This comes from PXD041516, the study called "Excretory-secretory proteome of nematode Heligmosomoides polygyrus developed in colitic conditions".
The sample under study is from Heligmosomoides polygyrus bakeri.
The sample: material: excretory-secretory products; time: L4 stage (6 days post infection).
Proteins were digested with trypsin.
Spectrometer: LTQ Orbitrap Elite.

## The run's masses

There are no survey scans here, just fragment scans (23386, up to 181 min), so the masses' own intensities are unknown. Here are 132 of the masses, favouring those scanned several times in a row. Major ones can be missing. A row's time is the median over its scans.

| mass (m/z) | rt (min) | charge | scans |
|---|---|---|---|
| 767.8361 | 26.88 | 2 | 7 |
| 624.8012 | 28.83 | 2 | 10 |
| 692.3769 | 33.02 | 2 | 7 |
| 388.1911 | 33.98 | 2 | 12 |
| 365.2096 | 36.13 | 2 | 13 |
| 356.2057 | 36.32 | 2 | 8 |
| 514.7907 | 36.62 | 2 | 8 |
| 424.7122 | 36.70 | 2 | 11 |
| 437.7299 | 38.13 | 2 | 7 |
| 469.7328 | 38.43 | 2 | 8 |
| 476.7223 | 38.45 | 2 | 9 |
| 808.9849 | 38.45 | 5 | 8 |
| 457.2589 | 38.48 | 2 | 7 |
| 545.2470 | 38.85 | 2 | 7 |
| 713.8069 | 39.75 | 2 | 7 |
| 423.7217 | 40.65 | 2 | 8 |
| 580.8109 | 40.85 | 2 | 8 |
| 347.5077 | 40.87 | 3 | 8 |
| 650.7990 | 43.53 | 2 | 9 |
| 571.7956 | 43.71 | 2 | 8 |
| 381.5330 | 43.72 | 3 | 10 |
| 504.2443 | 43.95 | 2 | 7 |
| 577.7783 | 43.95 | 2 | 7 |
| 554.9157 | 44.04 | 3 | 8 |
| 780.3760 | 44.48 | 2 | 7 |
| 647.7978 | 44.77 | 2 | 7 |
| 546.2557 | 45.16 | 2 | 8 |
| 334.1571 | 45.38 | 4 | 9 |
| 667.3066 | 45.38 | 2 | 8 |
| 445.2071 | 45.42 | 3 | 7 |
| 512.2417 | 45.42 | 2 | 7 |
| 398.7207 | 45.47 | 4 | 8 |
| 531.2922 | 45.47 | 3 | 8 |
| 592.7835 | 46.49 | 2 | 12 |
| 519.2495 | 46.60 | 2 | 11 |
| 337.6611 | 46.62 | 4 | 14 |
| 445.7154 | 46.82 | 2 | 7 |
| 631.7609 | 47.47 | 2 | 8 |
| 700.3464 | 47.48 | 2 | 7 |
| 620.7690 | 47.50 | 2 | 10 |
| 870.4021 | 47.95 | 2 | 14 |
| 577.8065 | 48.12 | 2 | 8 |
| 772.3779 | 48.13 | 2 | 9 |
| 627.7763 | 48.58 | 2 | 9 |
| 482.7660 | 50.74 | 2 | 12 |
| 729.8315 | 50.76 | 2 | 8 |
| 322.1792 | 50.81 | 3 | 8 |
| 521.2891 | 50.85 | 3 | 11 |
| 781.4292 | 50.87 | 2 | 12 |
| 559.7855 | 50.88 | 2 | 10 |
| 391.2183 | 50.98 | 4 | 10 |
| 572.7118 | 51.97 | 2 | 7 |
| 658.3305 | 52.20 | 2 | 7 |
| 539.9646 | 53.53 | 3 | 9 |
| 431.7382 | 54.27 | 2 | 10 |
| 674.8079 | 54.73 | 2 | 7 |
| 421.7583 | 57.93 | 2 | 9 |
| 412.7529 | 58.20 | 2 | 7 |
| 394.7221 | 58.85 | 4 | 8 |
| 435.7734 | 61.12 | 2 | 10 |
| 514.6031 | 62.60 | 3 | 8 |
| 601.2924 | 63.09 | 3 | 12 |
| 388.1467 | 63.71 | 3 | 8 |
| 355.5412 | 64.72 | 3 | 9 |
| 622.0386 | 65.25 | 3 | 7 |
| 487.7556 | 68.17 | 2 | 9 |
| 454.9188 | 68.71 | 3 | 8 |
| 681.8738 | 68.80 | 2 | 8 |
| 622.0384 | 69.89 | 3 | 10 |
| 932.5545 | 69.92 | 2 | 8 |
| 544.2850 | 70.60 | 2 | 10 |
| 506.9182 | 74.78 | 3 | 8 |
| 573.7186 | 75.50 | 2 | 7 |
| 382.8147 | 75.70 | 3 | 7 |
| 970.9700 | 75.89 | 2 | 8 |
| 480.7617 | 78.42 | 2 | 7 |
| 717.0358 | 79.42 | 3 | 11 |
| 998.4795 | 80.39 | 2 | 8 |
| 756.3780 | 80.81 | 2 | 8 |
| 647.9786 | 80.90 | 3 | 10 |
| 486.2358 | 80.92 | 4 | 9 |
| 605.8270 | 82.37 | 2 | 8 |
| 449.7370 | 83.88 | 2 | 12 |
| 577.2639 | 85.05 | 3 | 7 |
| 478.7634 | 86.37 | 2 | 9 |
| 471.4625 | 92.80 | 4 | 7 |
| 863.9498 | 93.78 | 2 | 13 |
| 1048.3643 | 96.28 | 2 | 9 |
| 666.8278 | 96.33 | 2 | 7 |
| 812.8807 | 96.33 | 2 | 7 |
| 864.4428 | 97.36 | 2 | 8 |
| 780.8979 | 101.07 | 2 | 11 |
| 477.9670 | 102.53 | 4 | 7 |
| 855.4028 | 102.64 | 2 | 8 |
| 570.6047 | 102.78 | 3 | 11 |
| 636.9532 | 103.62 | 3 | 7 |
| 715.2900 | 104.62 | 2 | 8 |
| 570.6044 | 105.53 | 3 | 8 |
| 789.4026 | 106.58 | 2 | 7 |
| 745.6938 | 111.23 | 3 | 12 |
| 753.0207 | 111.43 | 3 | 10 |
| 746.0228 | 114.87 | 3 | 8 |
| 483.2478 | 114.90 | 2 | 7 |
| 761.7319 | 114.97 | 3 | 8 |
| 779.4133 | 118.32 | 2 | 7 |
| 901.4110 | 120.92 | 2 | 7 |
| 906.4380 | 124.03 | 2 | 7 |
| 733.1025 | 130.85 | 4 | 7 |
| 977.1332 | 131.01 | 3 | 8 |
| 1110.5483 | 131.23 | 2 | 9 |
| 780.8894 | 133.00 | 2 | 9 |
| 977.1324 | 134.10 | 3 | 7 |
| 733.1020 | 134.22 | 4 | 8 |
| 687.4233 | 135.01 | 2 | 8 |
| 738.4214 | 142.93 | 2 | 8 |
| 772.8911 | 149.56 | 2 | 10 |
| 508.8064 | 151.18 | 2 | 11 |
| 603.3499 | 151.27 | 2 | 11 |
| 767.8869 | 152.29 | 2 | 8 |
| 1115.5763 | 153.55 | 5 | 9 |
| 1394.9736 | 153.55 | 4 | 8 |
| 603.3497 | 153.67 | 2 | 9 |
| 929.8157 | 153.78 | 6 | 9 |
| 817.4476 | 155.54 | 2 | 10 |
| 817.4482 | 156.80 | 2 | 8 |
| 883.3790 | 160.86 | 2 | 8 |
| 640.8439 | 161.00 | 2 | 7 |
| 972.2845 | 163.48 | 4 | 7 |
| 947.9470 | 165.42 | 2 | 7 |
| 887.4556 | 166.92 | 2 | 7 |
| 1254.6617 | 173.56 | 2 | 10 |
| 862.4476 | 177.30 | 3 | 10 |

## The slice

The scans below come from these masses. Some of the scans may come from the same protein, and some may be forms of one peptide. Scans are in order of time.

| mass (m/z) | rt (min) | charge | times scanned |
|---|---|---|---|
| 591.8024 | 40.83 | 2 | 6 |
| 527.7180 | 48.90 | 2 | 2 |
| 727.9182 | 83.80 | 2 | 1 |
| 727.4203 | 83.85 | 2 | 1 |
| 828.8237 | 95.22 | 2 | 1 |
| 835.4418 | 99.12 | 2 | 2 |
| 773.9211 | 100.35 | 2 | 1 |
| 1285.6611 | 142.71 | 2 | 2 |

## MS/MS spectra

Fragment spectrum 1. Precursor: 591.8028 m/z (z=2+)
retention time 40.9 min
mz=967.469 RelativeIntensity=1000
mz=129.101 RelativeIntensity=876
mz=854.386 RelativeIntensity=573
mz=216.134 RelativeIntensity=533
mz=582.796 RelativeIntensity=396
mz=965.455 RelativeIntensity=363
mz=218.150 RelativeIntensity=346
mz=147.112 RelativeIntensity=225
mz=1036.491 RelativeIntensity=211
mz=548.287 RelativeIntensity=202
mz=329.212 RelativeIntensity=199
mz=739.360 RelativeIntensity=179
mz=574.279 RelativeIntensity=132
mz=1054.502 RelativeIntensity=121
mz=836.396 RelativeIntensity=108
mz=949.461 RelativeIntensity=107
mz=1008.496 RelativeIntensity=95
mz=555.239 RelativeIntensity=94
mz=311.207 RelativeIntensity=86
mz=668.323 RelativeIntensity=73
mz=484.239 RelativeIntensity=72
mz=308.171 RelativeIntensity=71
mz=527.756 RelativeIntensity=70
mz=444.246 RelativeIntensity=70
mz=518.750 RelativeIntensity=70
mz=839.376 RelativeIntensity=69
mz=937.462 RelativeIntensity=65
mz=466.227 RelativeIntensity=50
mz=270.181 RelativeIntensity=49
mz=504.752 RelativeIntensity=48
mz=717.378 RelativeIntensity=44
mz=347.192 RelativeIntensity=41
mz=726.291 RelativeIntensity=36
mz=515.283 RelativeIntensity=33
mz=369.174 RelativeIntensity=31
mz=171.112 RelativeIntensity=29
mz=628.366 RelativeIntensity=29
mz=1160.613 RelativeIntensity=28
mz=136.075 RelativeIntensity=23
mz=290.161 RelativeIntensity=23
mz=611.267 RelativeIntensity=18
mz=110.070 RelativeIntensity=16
Fragment ions: nothing assigned
Plausible peptides: none found

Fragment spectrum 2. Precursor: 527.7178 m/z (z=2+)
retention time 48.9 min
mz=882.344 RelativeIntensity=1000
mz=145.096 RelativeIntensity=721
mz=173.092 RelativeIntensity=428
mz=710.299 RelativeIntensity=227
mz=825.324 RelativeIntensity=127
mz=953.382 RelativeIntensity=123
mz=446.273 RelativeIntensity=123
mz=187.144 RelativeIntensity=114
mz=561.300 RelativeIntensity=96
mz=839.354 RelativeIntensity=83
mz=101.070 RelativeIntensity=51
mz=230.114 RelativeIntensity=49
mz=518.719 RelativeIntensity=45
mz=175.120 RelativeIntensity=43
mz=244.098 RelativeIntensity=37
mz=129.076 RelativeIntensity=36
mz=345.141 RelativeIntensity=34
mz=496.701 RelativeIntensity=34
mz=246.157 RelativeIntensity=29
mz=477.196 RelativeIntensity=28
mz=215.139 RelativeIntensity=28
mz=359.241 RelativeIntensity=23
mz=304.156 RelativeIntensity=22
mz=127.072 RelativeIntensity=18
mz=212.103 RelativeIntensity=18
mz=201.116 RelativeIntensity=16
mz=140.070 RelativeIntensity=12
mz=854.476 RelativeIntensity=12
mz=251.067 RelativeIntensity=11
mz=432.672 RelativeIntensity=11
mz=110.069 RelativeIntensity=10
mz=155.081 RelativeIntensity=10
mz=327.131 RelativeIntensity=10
Fragment ions: 145.10 a2 | 155.08 b2-H2O | 173.09 b2 | 175.12 y1 | 212.10 b3-H2O | 230.11 b3 | 246.16 y2 | 327.13 b4-H2O | 345.14 b4 | 359.24 y3 | 432.67 y8-H2O++ | 446.27 y4 | 477.20 y9++ | 561.30 y5 | 710.30 y6 | 825.32 y7 | 882.34 y8 | 953.38 y9
Plausible peptides:
* TAGDC(+45.99)DSLAR - firm
From: Apple domain-containing protein (HPBE_LOCUS12984, A0A3P8DE39)

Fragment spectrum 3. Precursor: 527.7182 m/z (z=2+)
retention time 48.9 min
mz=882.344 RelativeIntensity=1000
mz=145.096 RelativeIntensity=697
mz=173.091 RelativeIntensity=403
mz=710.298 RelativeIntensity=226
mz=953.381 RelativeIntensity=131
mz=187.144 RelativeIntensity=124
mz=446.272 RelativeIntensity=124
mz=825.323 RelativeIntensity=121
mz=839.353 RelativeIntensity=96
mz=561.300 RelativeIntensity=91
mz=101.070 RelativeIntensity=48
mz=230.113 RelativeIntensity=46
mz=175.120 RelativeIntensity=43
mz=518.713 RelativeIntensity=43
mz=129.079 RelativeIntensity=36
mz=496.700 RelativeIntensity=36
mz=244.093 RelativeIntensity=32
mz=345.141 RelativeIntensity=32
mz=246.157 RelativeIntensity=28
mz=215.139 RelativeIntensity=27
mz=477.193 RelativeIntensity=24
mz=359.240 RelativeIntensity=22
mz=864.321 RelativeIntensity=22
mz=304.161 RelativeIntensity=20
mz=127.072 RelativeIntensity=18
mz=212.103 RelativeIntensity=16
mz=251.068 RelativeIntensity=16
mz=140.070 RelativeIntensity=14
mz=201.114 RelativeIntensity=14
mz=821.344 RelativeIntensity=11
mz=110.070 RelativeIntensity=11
The same precursor as scan 2 and at about the same time. Recurring here: that scan's y3, y4, y5, y6, y7, y8, y9 and y9++.
Fragment ions: 145.10 a2 | 173.09 b2 | 175.12 y1 | 212.10 b3-H2O | 230.11 b3 | 244.09 int AGD | 246.16 y2 | 345.14 b4 | 359.24 y3 | 446.27 y4 | 477.19 y9++ | 518.71 prec-H2O++ | 561.30 y5 | 710.30 y6 | 825.32 y7 | 882.34 y8 | 953.38 y9
Plausible peptides:
* TAGDC(+45.99)DSLAR - firm
From: Apple domain-containing protein (HPBE_LOCUS12984, A0A3P8DE39)

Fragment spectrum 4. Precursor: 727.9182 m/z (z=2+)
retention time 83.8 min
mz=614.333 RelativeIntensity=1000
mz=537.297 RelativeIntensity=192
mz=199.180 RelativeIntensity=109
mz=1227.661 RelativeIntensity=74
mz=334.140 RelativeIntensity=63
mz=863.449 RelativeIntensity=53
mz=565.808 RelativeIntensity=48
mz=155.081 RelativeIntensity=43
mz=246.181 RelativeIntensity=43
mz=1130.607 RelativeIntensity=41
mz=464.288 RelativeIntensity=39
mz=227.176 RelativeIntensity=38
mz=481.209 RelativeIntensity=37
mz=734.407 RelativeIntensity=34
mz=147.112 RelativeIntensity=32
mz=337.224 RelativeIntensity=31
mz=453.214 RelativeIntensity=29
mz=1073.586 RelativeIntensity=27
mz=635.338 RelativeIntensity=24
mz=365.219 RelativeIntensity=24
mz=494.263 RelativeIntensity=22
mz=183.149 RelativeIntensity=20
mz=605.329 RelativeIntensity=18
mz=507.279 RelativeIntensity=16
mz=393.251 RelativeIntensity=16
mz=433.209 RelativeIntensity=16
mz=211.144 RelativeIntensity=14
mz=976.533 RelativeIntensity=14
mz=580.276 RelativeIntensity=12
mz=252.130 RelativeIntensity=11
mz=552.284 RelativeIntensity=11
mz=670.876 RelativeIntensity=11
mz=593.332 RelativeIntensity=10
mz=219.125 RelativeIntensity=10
Fragment ions: 147.11 y1 | 155.08 int PG | 183.15 int IP-CO | 199.18 a2 | 211.14 int IP | 227.18 b2 | 246.18 y2 | 365.22 int IPGP | 494.26 int PGPIE | 507.28 y5 | 537.30 y10++ | 565.81 y11++ | 593.33 int PGPIEV | 605.33 y12-H2O++ | 614.33 y12++ | 635.34 y6 | 670.88 y13++ | 734.41 y7 | 863.45 y8 | 976.53 y9 | 1073.59 y10 | 1130.61 y11 | 1227.66 y12
Plausible peptides:
* LIPGPIEVQSSSVK selected as M+1 - firm
From: ZP domain-containing protein (HPBE_LOCUS6193, A0A3P7Y3L6)

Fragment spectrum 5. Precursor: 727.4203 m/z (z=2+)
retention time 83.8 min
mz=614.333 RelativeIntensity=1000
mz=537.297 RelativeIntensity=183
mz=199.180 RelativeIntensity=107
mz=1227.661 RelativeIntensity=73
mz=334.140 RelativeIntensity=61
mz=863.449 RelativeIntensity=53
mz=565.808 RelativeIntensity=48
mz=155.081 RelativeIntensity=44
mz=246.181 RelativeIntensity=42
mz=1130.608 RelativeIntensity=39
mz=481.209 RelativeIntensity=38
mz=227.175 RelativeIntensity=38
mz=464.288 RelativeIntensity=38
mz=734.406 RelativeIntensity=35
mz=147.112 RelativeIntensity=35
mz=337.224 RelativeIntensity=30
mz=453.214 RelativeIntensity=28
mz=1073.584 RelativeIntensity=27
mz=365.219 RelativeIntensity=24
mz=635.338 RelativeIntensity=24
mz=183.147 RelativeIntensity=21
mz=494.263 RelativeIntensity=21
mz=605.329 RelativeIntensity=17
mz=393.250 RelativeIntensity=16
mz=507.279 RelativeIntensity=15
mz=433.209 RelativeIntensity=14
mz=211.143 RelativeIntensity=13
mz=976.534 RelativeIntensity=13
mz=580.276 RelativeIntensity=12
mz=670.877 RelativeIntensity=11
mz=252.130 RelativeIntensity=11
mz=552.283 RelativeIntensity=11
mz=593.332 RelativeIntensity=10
Fragment ions: 147.11 y1 | 155.08 int PG | 199.18 a2 | 211.14 int IP | 227.18 b2 | 246.18 y2 | 365.22 int IPGP | 494.26 int PGPIE | 507.28 y5 | 537.30 y10++ | 565.81 y11++ | 593.33 int PGPIEV | 605.33 y12-H2O++ | 614.33 y12++ | 635.34 y6 | 670.88 y13++ | 734.41 y7 | 863.45 y8 | 976.53 y9 | 1073.58 y10 | 1130.61 y11 | 1227.66 y12
Plausible peptides:
* LIPGPIEVQSSSVK - good
From: ZP domain-containing protein (HPBE_LOCUS6193, A0A3P7Y3L6)

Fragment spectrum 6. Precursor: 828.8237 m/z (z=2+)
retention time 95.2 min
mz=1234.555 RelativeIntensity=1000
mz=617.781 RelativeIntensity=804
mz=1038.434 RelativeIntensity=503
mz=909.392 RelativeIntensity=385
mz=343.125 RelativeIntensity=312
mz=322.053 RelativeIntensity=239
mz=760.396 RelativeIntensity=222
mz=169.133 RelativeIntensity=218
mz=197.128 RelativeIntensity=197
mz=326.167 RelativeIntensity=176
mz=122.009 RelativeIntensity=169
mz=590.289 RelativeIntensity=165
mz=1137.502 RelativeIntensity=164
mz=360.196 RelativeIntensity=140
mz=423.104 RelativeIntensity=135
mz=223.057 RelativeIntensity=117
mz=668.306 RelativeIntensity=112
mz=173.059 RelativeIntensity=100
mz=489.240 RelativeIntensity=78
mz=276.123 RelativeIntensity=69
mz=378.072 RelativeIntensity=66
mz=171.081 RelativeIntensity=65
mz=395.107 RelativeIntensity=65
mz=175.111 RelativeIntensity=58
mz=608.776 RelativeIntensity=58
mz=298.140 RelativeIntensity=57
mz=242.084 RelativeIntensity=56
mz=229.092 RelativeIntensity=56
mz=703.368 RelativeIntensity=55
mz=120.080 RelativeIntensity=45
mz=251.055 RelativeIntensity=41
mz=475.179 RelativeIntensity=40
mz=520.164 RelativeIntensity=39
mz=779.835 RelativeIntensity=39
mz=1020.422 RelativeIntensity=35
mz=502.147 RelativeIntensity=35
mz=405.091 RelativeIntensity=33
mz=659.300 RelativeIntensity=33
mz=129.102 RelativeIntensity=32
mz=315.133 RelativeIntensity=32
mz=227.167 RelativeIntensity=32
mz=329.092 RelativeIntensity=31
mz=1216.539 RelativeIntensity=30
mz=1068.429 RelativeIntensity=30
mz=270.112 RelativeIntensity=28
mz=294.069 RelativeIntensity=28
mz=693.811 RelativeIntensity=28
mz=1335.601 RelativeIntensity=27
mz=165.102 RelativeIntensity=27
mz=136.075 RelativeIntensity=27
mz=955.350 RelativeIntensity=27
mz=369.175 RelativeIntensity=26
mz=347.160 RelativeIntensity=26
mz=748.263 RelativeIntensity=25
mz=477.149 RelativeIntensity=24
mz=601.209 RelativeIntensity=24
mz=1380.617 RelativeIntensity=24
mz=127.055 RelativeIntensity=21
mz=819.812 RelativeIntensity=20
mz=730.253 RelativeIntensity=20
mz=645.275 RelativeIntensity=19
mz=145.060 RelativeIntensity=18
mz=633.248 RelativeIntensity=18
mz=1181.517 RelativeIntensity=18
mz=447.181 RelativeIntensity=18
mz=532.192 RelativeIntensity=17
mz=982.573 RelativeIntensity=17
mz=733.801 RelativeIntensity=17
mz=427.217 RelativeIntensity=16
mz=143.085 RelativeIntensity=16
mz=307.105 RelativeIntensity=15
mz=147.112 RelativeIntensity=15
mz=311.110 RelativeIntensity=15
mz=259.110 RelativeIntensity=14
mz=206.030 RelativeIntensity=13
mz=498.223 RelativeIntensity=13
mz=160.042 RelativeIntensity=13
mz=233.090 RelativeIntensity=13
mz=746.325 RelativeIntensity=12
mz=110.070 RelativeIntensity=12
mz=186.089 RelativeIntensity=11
Fragment ions: 145.06 a2 | 169.13 int PV-CO | 186.09 int GQ | 197.13 int PV | 322.05 b3 | 360.20 y3 | 395.11 a4 | 405.09 b4-H2O | 423.10 b4 | 427.22 int TPVE | 489.24 y4 | 502.15 b5-H2O | 532.19 int PVEC(+45.99)G | 590.29 y5 | 601.21 b6-H2O | 608.78 y11-H2O++ | 617.78 y11++ | 645.28 int PVEC(+45.99)GL | 659.30 y12-H2O++ | 668.31 y12++ | 703.37 y6 | 730.25 b7-H2O | 733.80 y13-H2O++ | 748.26 b7 | 760.40 y7 | 909.39 y8 | 1020.42 y9-H2O | 1038.43 y9 | 1137.50 y10 | 1216.54 y11-H2O | 1234.56 y11 | 1335.60 y12
Plausible peptides:
* GDC(+45.99)TPVEC(+45.99)GLTEGQR - firm
From: ZP domain-containing protein (HPBE_LOCUS6193, A0A3P7Y3L6)

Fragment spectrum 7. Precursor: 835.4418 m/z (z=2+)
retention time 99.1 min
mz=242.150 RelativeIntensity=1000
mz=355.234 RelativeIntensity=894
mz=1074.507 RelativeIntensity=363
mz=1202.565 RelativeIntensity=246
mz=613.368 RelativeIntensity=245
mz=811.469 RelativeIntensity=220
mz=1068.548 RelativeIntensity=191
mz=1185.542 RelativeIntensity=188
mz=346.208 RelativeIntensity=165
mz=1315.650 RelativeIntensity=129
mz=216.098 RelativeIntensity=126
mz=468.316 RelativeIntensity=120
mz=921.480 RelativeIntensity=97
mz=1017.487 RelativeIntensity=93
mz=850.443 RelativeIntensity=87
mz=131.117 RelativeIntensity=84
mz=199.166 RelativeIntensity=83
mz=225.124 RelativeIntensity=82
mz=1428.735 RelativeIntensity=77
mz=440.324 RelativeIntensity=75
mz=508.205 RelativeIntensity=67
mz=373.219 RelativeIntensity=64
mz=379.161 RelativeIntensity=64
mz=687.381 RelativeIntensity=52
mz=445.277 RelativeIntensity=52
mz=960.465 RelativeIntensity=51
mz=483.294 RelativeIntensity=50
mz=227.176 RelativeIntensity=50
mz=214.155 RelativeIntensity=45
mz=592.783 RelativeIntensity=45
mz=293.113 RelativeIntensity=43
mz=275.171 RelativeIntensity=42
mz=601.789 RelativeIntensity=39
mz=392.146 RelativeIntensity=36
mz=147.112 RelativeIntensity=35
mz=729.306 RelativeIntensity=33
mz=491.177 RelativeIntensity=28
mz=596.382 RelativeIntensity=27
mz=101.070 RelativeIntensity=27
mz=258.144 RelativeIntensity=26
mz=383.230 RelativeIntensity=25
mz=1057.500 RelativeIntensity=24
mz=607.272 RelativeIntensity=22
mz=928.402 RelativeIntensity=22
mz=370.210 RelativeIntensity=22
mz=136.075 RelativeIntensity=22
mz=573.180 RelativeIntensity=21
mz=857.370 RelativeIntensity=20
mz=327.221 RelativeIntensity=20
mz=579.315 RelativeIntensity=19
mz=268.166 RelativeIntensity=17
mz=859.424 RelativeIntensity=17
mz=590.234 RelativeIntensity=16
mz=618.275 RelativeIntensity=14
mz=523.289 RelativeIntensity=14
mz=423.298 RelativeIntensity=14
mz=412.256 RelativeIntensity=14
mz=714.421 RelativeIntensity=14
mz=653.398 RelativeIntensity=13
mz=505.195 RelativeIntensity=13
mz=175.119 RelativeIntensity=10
Fragment ions: 101.07 imm Q | 147.11 y1 | 214.16 a2 | 225.12 b2-NH3 | 227.18 int LI | 242.15 b2 | 258.14 y2-NH3 | 268.17 int PAV | 275.17 y2 | 346.21 y3 | 355.23 b3 | 370.21 int AVAQ | 412.26 int LIQG | 440.32 a4 | 445.28 y4 | 468.32 b4 | 483.29 int QLIQ | 592.78 y12-H2O++ | 596.38 b5 | 601.79 y12++ | 613.37 y6 | 653.40 b6 | 714.42 y7 | 811.47 y8 | 859.42 b8 | 960.47 y9 | 1017.49 y10 | 1074.51 y11 | 1185.54 y12-NH3 | 1202.57 y12 | 1315.65 y13 | 1428.74 y14
Plausible peptides:
* LQLIQGGC(+45.99)PTPAVAQK - firm
From: ZP domain-containing protein (HPBE_LOCUS6193, A0A3P7Y3L6)

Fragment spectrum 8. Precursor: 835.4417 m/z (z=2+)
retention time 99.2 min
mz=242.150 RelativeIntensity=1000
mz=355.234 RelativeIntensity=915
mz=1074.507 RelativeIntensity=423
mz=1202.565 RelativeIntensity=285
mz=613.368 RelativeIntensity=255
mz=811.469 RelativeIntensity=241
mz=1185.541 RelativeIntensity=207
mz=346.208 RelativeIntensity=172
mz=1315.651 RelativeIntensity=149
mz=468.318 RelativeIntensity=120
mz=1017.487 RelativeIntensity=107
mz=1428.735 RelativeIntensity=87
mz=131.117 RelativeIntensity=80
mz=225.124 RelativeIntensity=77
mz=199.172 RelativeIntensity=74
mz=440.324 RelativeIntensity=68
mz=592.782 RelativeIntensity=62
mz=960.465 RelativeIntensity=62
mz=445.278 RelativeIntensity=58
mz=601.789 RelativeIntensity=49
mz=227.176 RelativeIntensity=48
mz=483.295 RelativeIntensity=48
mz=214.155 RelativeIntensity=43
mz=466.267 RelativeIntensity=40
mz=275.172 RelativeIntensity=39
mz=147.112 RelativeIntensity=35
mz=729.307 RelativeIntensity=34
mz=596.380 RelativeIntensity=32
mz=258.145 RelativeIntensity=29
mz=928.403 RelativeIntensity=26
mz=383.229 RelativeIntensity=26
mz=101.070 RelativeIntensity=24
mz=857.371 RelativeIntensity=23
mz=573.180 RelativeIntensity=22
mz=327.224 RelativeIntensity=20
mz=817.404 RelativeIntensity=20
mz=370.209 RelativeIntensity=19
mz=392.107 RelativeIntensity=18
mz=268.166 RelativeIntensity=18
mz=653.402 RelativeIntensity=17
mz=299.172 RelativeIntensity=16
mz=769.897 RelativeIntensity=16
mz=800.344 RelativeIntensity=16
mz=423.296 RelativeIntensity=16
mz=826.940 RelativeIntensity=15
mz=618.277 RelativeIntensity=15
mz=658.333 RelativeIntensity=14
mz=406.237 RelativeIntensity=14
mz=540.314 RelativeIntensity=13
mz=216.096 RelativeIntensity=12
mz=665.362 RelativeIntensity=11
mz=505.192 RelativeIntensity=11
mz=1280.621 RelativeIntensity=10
The same precursor as scan 7 and at about the same time. Recurring here: that scan's y8, y9, y10, y11, y12, y12++, y13 and y14.
Fragment ions: 101.07 imm Q | 147.11 y1 | 214.16 a2 | 225.12 b2-NH3 | 227.18 int LI | 242.15 b2 | 258.15 y2-NH3 | 268.17 int PAV | 275.17 y2 | 299.17 int IQG | 346.21 y3 | 355.23 b3 | 370.21 int AVAQ | 392.11 int QGGC(+45.99) | 406.24 y8++ | 440.32 a4 | 445.28 y4 | 466.27 int PTPAV | 468.32 b4 | 483.30 int QLIQ | 592.78 y12-H2O++ | 596.38 b5 | 601.79 y12++ | 613.37 y6 | 653.40 b6 | 658.33 y13++ | 769.90 y15-H2O++ | 811.47 y8 | 960.47 y9 | 1017.49 y10 | 1074.51 y11 | 1185.54 y12-NH3 | 1202.57 y12 | 1315.65 y13 | 1428.74 y14
Plausible peptides:
* LQLIQGGC(+45.99)PTPAVAQK - firm
From: ZP domain-containing protein (HPBE_LOCUS6193, A0A3P7Y3L6)

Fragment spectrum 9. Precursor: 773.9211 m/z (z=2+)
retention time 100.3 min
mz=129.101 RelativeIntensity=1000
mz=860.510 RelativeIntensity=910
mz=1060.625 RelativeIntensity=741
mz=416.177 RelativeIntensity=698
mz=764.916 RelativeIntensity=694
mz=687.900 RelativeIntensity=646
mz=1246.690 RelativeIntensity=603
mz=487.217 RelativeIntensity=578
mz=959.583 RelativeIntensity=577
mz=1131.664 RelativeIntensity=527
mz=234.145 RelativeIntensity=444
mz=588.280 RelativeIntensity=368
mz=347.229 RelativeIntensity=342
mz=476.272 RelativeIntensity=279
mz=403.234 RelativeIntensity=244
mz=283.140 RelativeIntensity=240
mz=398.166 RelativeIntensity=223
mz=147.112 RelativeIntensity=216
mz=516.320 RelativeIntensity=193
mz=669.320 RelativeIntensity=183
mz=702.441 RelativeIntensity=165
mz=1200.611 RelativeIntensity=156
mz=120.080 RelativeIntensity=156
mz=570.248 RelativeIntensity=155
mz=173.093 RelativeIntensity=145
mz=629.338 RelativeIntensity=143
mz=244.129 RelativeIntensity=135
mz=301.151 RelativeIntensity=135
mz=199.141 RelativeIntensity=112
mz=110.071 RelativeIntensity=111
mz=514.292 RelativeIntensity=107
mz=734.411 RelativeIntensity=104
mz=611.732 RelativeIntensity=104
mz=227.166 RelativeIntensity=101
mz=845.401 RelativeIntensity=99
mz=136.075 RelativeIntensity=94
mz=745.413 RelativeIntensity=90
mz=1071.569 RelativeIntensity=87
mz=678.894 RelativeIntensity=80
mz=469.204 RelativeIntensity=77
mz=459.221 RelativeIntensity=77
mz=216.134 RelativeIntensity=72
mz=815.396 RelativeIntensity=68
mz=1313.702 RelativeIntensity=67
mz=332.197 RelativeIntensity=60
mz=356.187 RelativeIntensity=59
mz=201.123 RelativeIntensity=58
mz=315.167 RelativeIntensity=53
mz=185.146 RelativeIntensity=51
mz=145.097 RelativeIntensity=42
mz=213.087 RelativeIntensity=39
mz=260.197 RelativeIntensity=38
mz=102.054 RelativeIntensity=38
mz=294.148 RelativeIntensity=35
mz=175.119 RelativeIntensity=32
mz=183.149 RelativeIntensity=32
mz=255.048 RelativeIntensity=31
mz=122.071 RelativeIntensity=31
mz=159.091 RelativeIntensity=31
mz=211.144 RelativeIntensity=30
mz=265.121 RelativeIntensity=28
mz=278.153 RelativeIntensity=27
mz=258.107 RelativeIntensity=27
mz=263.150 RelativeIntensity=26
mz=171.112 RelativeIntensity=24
Fragment ions: 102.05 imm E | 129.10 y1-H2O | 145.10 int AT-CO | 147.11 y1 | 173.09 int AT | 201.12 int TV | 216.13 y2-H2O | 234.15 y2 | 244.13 int DK | 283.14 b3-H2O | 301.15 b3 | 315.17 int KDA | 347.23 y3 | 398.17 b4-H2O | 416.18 b4 | 459.22 a5 | 469.20 b5-H2O | 476.27 y4 | 487.22 b5 | 570.25 b6-H2O | 669.32 b7-H2O | 678.89 y13-H2O++ | 687.90 y13++ | 702.44 y6 | 745.41 y14++ | 764.92 prec-H2O++ | 845.40 b9 | 860.51 y8 | 959.58 y9 | 1060.63 y10 | 1071.57 b11 | 1131.66 y11 | 1200.61 b12 | 1246.69 y12 | 1313.70 b13
Plausible peptides:
* GDKDATVSALLELSK - firm
From: CUE domain-containing protein (A0A183GNY6)

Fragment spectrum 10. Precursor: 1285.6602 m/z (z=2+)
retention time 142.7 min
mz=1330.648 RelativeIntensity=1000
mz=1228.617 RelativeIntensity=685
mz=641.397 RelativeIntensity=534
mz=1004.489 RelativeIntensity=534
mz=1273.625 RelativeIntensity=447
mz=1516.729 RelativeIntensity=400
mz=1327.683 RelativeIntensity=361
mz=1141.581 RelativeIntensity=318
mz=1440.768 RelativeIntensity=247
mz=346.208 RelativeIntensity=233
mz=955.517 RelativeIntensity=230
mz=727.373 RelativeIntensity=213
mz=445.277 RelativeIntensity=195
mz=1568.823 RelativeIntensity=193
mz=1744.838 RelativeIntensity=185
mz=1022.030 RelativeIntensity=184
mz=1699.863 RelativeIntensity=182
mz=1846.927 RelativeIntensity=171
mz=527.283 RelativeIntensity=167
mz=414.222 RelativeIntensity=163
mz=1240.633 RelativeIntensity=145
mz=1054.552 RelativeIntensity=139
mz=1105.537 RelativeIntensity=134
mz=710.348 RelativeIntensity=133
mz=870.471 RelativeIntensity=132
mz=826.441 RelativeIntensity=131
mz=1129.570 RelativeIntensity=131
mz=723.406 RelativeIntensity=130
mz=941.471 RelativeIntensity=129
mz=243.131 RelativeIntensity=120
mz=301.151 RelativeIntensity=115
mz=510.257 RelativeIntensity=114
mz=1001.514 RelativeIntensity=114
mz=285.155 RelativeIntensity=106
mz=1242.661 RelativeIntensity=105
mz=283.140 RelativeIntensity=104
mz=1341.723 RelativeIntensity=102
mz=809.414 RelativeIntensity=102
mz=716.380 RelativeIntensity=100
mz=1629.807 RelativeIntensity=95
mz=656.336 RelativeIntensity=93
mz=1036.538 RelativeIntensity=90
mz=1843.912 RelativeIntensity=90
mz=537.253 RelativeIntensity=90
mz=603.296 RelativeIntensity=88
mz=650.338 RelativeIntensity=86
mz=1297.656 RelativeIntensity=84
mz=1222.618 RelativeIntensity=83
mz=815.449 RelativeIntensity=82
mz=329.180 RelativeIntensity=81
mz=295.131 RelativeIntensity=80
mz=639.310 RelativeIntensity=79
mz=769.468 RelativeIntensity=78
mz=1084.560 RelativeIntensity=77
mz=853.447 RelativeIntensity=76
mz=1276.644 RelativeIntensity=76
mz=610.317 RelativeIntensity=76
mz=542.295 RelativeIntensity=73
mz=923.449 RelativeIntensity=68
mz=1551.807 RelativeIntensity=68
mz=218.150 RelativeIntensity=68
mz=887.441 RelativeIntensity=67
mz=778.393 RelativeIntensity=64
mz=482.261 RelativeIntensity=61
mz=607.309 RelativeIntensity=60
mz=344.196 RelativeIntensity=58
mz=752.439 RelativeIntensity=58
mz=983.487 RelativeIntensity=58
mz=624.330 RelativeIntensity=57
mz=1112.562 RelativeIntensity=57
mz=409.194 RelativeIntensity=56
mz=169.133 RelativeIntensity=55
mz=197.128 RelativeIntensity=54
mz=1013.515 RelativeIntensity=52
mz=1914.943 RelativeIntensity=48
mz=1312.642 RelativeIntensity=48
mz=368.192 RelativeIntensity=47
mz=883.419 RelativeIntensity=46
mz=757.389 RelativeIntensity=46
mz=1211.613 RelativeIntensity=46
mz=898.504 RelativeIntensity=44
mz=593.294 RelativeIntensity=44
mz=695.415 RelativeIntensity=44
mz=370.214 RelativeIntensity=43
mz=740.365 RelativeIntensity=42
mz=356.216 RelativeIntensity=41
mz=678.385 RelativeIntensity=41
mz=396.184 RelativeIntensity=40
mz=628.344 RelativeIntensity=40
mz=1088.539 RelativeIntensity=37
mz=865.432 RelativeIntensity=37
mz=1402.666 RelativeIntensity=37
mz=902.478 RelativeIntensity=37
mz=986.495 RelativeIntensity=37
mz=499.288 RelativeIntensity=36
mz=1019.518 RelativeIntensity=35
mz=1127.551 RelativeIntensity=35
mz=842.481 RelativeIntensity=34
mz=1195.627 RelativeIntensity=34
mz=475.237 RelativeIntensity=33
Fragment ions: 169.13 int PV-CO | 197.13 int PV | 218.15 y2 | 243.13 b2 | 285.16 int LGN | 329.18 y3-NH3 | 344.20 int PVF | 346.21 y3 | 356.22 b3 | 368.19 int GNPV | 445.28 y4 | 475.24 int PVFM | 499.29 a5 | 510.26 b5-NH3 | 527.28 b5 | 603.30 int PVFMQ | 607.31 b6-NH3 | 624.33 b6 | 641.40 y6 | 716.38 int PVFMQL | 723.41 b7 | 842.48 a8 | 853.45 b8-NH3 | 870.47 b8 | 898.50 y8 | 955.52 y9 | 1001.51 b9 | 1013.52 y19-NH3++ | 1022.03 y19++ | 1084.56 y10 | 1129.57 b10 | 1141.58 y11 | 1228.62 y12 | 1242.66 b11 | 1276.64 prec-NH3++ | 1327.68 y13 | 1341.72 b12 | 1440.77 y14 | 1551.81 y15-NH3 | 1568.82 y15 | 1699.86 y16 | 1846.93 y17
Plausible peptides:
* IELGNPVFMQLVSGEGEQPVVQAK selected as M+1 - good
From: ZP domain-containing protein (HPBE_LOCUS6193, A0A3P7Y3L6)

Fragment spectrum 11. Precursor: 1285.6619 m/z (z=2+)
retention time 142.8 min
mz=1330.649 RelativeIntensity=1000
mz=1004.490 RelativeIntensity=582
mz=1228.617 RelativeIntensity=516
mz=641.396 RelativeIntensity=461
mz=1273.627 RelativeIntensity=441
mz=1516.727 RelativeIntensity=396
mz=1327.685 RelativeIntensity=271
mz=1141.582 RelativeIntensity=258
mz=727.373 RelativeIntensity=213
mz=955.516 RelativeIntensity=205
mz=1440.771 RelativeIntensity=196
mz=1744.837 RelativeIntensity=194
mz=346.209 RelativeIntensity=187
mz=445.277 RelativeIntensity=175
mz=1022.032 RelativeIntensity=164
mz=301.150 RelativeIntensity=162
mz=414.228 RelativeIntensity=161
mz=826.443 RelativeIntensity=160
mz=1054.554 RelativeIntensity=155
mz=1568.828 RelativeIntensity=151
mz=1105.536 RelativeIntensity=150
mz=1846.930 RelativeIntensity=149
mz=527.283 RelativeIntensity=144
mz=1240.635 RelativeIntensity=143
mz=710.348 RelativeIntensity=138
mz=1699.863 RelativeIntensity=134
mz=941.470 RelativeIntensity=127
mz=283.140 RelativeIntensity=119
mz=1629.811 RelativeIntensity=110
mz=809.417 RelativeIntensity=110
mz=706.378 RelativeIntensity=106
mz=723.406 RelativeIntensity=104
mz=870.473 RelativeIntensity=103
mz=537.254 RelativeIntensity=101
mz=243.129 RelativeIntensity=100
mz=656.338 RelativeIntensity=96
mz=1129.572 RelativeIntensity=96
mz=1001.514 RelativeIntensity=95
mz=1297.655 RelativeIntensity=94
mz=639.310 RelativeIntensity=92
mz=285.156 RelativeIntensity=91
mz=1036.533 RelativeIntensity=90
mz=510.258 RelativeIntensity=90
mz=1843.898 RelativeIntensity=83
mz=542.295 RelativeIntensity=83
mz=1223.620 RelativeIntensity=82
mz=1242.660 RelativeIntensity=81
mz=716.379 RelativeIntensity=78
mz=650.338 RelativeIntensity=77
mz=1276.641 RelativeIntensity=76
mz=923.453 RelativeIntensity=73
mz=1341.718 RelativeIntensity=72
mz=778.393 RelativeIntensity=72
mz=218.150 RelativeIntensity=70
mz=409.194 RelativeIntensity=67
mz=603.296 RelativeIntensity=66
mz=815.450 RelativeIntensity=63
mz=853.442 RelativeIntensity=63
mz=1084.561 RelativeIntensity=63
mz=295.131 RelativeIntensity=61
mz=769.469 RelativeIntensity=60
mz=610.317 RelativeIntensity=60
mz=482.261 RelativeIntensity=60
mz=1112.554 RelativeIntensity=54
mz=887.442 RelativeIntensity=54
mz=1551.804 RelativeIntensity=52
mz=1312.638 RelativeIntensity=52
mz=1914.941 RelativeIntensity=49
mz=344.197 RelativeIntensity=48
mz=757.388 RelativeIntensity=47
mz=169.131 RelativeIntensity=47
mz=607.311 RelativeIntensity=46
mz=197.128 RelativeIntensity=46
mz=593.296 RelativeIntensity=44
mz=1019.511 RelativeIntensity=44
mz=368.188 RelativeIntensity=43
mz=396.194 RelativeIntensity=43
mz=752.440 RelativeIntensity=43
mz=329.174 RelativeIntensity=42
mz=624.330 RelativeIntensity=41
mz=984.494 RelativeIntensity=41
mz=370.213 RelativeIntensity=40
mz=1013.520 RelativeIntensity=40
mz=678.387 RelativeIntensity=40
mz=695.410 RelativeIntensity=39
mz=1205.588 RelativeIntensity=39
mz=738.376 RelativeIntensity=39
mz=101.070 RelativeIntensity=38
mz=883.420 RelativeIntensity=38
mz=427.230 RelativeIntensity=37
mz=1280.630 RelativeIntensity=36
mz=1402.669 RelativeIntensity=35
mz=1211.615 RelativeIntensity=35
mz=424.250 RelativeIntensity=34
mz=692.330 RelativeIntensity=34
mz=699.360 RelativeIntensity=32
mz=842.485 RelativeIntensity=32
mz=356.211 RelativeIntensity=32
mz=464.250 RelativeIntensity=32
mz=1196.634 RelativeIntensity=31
Fragment ions: 101.07 imm Q | 218.15 y2 | 285.16 int LGN | 344.20 int PVF | 346.21 y3 | 445.28 y4 | 510.26 b5-NH3 | 527.28 b5 | 603.30 int PVFMQ | 607.31 b6-NH3 | 624.33 b6 | 641.40 y6 | 695.41 a7 | 706.38 b7-NH3 | 716.38 int PVFMQL | 723.41 b7 | 853.44 b8-NH3 | 870.47 b8 | 955.52 y9 | 984.49 b9-NH3 | 1001.51 b9 | 1013.52 y19-NH3++ | 1022.03 y19++ | 1084.56 y10 | 1112.55 b10-NH3 | 1129.57 b10 | 1141.58 y11 | 1228.62 y12 | 1242.66 b11 | 1327.69 y13 | 1341.72 b12 | 1440.77 y14 | 1551.80 y15-NH3 | 1568.83 y15 | 1699.86 y16 | 1846.93 y17
Plausible peptides:
* IELGNPVFMQLVSGEGEQPVVQAK selected as M+1 - good
From: ZP domain-containing protein (HPBE_LOCUS6193, A0A3P7Y3L6)

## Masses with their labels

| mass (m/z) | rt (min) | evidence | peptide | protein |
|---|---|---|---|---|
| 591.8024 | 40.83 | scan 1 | not assigned | - |
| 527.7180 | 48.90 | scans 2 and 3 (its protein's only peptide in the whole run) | TAGDC(+45.99)DSLAR | Apple domain-containing protein (A0A3P8DE39) (rests on one peptide) |
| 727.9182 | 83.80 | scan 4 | LIPGPIEVQSSSVK selected as M+1 | ZP domain-containing protein (A0A3P7Y3L6) |
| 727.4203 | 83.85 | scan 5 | LIPGPIEVQSSSVK | ZP domain-containing protein (A0A3P7Y3L6) |
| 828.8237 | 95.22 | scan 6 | GDC(+45.99)TPVEC(+45.99)GLTEGQR | ZP domain-containing protein (A0A3P7Y3L6) |
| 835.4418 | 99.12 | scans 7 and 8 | LQLIQGGC(+45.99)PTPAVAQK | ZP domain-containing protein (A0A3P7Y3L6) |
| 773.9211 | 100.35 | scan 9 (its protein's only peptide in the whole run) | GDKDATVSALLELSK | CUE domain-containing protein (A0A183GNY6) (rests on one peptide) |
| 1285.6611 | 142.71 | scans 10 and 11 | IELGNPVFMQLVSGEGEQPVVQAK selected as M+1 | ZP domain-containing protein (A0A3P7Y3L6) |

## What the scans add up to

- Scans 4, 5, 6, 7, 8, 10 and 11: 4 peptides of ZP domain-containing protein (HPBE_LOCUS6193, A0A3P7Y3L6). These scans cover residues 800-823, 862-891 and 917-931 of its 1044 residues.